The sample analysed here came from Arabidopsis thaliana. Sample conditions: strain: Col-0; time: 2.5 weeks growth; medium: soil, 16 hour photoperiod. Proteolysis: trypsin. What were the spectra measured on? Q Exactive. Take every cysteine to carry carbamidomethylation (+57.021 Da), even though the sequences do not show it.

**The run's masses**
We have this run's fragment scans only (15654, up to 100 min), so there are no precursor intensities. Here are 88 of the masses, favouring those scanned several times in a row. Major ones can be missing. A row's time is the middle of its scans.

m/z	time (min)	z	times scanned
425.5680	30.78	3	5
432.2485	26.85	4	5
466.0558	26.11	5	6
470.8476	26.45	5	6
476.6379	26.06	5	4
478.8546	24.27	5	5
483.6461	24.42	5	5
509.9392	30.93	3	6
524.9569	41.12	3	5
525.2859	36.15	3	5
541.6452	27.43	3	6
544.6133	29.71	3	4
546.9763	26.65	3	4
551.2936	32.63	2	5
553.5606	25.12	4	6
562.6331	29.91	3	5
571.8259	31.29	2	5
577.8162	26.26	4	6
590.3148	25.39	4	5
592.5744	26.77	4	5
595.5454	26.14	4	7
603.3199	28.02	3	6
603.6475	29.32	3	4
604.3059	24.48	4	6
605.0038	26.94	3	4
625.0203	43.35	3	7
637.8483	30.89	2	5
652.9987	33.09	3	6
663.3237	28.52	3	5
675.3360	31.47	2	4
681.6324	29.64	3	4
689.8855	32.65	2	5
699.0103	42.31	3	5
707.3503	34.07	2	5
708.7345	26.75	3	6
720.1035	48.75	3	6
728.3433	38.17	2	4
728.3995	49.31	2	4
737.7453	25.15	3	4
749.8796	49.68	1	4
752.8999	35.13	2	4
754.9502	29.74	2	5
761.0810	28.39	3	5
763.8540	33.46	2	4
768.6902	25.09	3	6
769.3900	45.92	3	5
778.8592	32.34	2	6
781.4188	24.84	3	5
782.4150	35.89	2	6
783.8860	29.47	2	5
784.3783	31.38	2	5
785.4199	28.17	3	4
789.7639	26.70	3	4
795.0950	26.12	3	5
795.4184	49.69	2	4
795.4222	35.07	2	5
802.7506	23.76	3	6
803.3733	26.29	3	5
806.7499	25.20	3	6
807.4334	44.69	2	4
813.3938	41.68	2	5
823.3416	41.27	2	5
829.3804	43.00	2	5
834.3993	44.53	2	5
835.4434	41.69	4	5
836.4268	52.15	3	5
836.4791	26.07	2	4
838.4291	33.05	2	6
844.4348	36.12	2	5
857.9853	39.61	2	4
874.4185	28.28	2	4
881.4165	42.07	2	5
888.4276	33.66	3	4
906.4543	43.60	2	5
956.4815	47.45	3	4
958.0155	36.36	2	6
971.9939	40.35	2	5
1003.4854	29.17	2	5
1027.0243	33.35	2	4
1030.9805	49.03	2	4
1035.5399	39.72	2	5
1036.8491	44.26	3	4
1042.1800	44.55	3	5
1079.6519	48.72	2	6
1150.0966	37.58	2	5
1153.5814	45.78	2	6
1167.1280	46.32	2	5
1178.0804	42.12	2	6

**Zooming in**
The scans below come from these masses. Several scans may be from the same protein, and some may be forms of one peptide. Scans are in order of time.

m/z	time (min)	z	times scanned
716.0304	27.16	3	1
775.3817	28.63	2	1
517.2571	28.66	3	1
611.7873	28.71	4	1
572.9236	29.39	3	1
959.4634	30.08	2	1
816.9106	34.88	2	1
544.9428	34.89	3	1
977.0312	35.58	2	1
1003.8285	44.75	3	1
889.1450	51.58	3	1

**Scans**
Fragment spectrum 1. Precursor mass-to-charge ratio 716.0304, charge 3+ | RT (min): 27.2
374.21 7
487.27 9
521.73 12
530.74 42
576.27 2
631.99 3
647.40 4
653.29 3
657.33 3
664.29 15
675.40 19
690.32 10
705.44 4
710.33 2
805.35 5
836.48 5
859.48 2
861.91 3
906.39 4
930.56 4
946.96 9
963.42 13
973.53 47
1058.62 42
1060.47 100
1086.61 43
Best hit: VDLSECENLIEIPDLSKAT, probability 0.45
Protein: ADP-ribosyl cyclase/cyclic ADP-ribose hydrolase (C24_LOCUS18288, A0A5S9XTF4), if the peptide is right
Peak identities:
y9^2: 487.27
y9: 973.53
b9: 1060.47
y10: 1086.61

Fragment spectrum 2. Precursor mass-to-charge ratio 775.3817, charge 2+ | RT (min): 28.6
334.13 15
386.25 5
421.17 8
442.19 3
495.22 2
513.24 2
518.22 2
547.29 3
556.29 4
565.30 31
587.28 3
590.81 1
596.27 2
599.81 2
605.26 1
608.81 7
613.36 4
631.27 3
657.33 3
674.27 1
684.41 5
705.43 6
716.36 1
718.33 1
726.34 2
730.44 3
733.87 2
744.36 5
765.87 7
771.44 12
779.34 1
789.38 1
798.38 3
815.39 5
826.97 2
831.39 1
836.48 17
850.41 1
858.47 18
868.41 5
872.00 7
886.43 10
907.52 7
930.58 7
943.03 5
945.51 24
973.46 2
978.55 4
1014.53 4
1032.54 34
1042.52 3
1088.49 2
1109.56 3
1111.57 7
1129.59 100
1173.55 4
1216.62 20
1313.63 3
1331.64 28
Best hit: AFDSPSSSSANLAAPK, probability 0.99
Protein: Uncharacterized protein T9N14.2 (T9N14.2, Q9C7T8)
Peak identities:
b3: 334.13
b4: 421.17
b5: 518.22
y12-H2O^2: 556.29
y12^2: 565.30
y13-H2O^2: 599.81
b6: 605.26
y13^2: 608.81
y6: 613.36
y14-H2O^2: 657.33
b7-H2O: 674.27
y7: 684.41
y8: 771.44
y9: 858.47
y10: 945.51
y11-H2O: 1014.53
y11: 1032.54
y12-H2O: 1111.57
y12: 1129.59
y13: 1216.62
y14-H2O: 1313.63
y14: 1331.64

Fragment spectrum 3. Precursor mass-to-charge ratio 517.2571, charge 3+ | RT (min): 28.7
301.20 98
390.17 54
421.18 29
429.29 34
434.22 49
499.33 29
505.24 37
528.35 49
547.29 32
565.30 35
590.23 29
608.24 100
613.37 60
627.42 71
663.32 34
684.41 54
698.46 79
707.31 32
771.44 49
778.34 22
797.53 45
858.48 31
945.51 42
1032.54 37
Same neutral mass as scan 2, in a different charge state and at about the same time. Recurring here: scan 2's y6, y7, y8, y9, y10, y11 and y12^2.
Best hit: AFDSPSSSSANLAAPK, probability 0.99
Protein: Uncharacterized protein T9N14.2 (T9N14.2, Q9C7T8)
Peak identities:
b4: 421.18
y5: 499.33
y12^2: 565.30
y6: 613.37
y7: 684.41
y8: 771.44
y9: 858.48
y10: 945.51
y11: 1032.54

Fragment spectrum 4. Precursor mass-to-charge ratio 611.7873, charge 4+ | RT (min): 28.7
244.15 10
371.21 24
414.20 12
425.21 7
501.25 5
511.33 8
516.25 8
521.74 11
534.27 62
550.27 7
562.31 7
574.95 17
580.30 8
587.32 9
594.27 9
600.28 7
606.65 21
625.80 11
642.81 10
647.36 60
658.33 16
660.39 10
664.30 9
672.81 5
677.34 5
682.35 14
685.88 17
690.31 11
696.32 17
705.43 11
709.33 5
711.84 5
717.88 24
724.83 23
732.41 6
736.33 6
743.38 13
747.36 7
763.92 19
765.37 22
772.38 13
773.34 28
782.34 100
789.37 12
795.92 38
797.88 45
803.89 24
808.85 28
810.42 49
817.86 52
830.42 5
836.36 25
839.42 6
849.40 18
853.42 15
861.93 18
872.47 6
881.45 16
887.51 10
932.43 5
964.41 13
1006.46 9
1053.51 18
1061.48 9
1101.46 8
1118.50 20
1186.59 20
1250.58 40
Best hit: YGLEHKENFSGEGDAYIYHSK, probability 0.90
Protein: Probable NADH dehydrogenase [ubiquinone] 1 alpha subcomplex subunit 12 (At3g03100, Q9M9M9)
Peak identities:
y3: 371.21
internal-IYHS: 501.25
y4-H2O: 516.25
y4: 534.27
b10-H2O^2: 594.27
b5: 600.28
y5: 647.36
b12^2: 696.32
b13^2: 724.83
b14-H2O^2: 773.34
b14^2: 782.34
b15-H2O^2: 808.85
y6: 810.42
b15^2: 817.86
b7-H2O: 839.42
y7: 881.45
y9: 1053.51

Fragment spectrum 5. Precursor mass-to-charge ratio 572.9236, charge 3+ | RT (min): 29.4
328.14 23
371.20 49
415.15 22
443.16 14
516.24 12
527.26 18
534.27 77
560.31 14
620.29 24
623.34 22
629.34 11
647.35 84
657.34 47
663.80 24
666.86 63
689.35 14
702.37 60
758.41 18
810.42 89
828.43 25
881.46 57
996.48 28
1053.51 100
Compared with scan 4, the neutral mass is about 727.37 Da lighter. Recurring here: scan 4's y4, y5, y6, y7 and y9.
Best hit: ENFSGEGDAYIYHSK, probability 0.99
Protein: Probable NADH dehydrogenase [ubiquinone] 1 alpha subcomplex subunit 12 (At3g03100, Q9M9M9)
Peak identities:
y9^2: 527.26
y4: 534.27
y11^2: 620.29
y5-H2O: 629.34
y5: 647.35
y12^2: 663.80
y6: 810.42
y7: 881.46
y8: 996.48
y9: 1053.51

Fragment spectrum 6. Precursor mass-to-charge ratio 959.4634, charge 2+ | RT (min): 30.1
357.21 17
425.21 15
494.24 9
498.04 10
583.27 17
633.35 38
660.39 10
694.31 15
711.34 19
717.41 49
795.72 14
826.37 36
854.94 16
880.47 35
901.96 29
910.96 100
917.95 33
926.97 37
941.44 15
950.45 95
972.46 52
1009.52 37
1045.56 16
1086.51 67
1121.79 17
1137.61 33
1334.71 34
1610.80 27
Best hit: EKVNNM[Oxidation]VLFDQGTYDK with an M+1 precursor, probability 0.90
Protein: Small ribosomal subunit protein eS25y (RPS25B, Q9SIK2)
Peak identities:
b3: 357.21
y3: 425.21
y5: 583.27
y6-NH3: 694.31
y6: 711.34
y7: 826.37
p-CH4SO^2: 926.97
p-NH3^2: 950.45
y9: 1086.51

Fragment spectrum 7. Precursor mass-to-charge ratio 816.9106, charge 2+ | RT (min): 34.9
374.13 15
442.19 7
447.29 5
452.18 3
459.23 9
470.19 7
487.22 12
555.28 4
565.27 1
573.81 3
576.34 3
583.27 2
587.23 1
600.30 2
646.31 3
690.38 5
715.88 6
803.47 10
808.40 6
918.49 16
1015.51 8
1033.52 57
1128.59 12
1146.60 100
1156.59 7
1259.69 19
Best hit: SDGNILDDLNEATKK, probability 0.99
Protein: Protein COLD-REGULATED 15B, chloroplastic (COR15B, Q9SIN5)
Peak identities:
b4: 374.13
y4: 447.29
b5-NH3: 470.19
b5: 487.22
y10^2: 573.81
y5: 576.34
b6-NH3: 583.27
b6: 600.30
y6: 690.38
y13^2: 715.88
y7: 803.47
p-NH3^2: 808.40
y8: 918.49
y9-H2O: 1015.51
y9: 1033.52
y10-H2O: 1128.59
y10: 1146.60
y11: 1259.69

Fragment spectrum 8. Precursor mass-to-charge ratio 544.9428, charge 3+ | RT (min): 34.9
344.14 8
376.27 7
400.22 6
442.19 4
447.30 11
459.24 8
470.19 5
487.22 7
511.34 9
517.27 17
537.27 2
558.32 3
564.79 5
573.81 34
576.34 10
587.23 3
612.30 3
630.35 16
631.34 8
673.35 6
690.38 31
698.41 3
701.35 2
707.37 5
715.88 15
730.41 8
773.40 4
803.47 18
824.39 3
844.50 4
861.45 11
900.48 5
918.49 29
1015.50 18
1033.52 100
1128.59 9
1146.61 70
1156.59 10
Same neutral mass as scan 7, in a different charge state and at about the same time. Shared peaks include that scan's y5, y6, y7, y8, y9, y10, y10^2 and y13^2.
Best hit: SDGNILDDLNEATKK, probability 0.99
Protein: Protein COLD-REGULATED 15B, chloroplastic (COR15B, Q9SIN5)
Peak identities:
internal-LDD: 344.14
y4: 447.30
b5-NH3: 470.19
b5: 487.22
y9^2: 517.27
y10^2: 573.81
y5: 576.34
y11^2: 630.35
y6-NH3: 673.35
y6: 690.38
y13-NH3^2: 707.37
y13^2: 715.88
y14^2: 773.40
y7: 803.47
y8-H2O: 900.48
y8: 918.49
y9-H2O: 1015.50
y9: 1033.52
y10-H2O: 1128.59
y10: 1146.61

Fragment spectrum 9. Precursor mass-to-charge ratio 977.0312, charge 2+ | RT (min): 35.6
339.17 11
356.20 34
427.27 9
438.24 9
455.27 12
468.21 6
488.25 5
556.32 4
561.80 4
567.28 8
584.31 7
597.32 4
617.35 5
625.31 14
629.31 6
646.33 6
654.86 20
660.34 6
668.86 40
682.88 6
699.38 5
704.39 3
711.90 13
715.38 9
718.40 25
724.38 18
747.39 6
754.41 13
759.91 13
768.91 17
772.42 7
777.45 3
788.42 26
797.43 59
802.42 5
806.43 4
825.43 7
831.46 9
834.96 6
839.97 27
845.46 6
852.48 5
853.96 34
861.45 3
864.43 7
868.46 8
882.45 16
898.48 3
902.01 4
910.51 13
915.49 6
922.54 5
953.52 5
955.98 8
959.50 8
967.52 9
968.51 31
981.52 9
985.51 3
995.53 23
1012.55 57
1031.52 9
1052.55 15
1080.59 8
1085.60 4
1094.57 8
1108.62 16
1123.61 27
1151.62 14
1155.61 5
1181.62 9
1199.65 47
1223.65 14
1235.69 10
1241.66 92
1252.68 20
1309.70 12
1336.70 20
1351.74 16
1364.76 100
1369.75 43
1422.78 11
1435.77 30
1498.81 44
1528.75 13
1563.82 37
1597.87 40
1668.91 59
Best hit: NGIAVEKPIYNHVTGLLD, probability 0.99
Protein: Phosphoribulokinase, chloroplastic (At1g32060, P25697)
Peak identities:
b4-NH3: 339.17
b4: 356.20
a5: 427.27
b5-NH3: 438.24
b5: 455.27
b6-NH3: 567.28
b6: 584.31
y6: 617.35
internal-PIYNH: 625.31
b12-NH3^2: 660.34
b12^2: 668.86
b13^2: 718.40
internal-PIYNHV: 724.38
y7: 754.41
b14-H2O^2: 759.91
b14^2: 768.91
b15-H2O^2: 788.42
b15^2: 797.43
y15^2: 834.96
b16-NH3^2: 845.46
b16^2: 853.96
y8: 868.46
b17-NH3^2: 902.01
b17^2: 910.51
b9: 922.54
p-NH3^2: 968.51
y9: 1031.52
b10: 1085.60
b11-H2O: 1181.62
b11: 1199.65
y11-H2O: 1223.65
y11: 1241.66
b12: 1336.70
y12-H2O: 1351.74
y12: 1369.75
b13: 1435.77
y13: 1498.81
y14: 1597.87
y15: 1668.91

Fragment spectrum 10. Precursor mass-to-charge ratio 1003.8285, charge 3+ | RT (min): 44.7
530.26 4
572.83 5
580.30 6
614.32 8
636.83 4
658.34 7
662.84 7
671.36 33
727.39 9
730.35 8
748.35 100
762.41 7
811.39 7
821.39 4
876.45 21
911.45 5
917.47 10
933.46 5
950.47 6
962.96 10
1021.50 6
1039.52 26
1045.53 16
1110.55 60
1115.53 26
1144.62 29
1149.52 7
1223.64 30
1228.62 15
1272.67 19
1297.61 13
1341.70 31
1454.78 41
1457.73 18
Best hit: none found

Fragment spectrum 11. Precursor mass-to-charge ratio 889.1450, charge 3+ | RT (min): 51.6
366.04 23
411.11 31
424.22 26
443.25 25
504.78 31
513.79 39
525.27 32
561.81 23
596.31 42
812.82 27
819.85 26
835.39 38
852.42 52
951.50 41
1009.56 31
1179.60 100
Best hit: AYPLADSQLSITILDLVQQATNYK, probability 0.90
Protein: Ribosomal protein L7Ae/L30e/S12e/Gadd45 family protein (At4g12600, F4JRD3)
Peak identities:
y3: 424.22
internal-TILD: 443.25
y4: 525.27
y5: 596.31
y7-NH3: 835.39
y7: 852.42
y8: 951.50
y10: 1179.60

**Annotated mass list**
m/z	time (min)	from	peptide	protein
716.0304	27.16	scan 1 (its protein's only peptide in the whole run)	VDLSECENLIEIPDLSKAT (only a guess)	ADP-ribosyl cyclase/cyclic ADP-ribose hydrolase (A0A5S9XTF4), if the peptide is right (rests on one peptide)
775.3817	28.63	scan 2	AFDSPSSSSANLAAPK	T9N14.2
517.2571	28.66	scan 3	AFDSPSSSSANLAAPK	T9N14.2
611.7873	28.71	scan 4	YGLEHKENFSGEGDAYIYHSK	At3g03100
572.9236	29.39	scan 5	ENFSGEGDAYIYHSK	At3g03100
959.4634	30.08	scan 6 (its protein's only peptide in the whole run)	EKVNNM[Oxidation]VLFDQGTYDK with an M+1 precursor	RPS25B (rests on one peptide)
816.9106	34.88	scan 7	SDGNILDDLNEATKK	COR15B
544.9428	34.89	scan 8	SDGNILDDLNEATKK	COR15B
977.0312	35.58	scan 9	NGIAVEKPIYNHVTGLLD	At1g32060
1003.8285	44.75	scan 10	unlabelled	-
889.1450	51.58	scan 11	AYPLADSQLSITILDLVQQATNYK	Ribosomal protein L7Ae/L30e/S12e/Gadd45 family protein (F4JRD3)

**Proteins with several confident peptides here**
- Scans 4 and 5: 2 peptides of Probable NADH dehydrogenase [ubiquinone] 1 alpha subcomplex subunit 12 (At3g03100, Q9M9M9). These scans cover residues 116-136 of its 159 residues.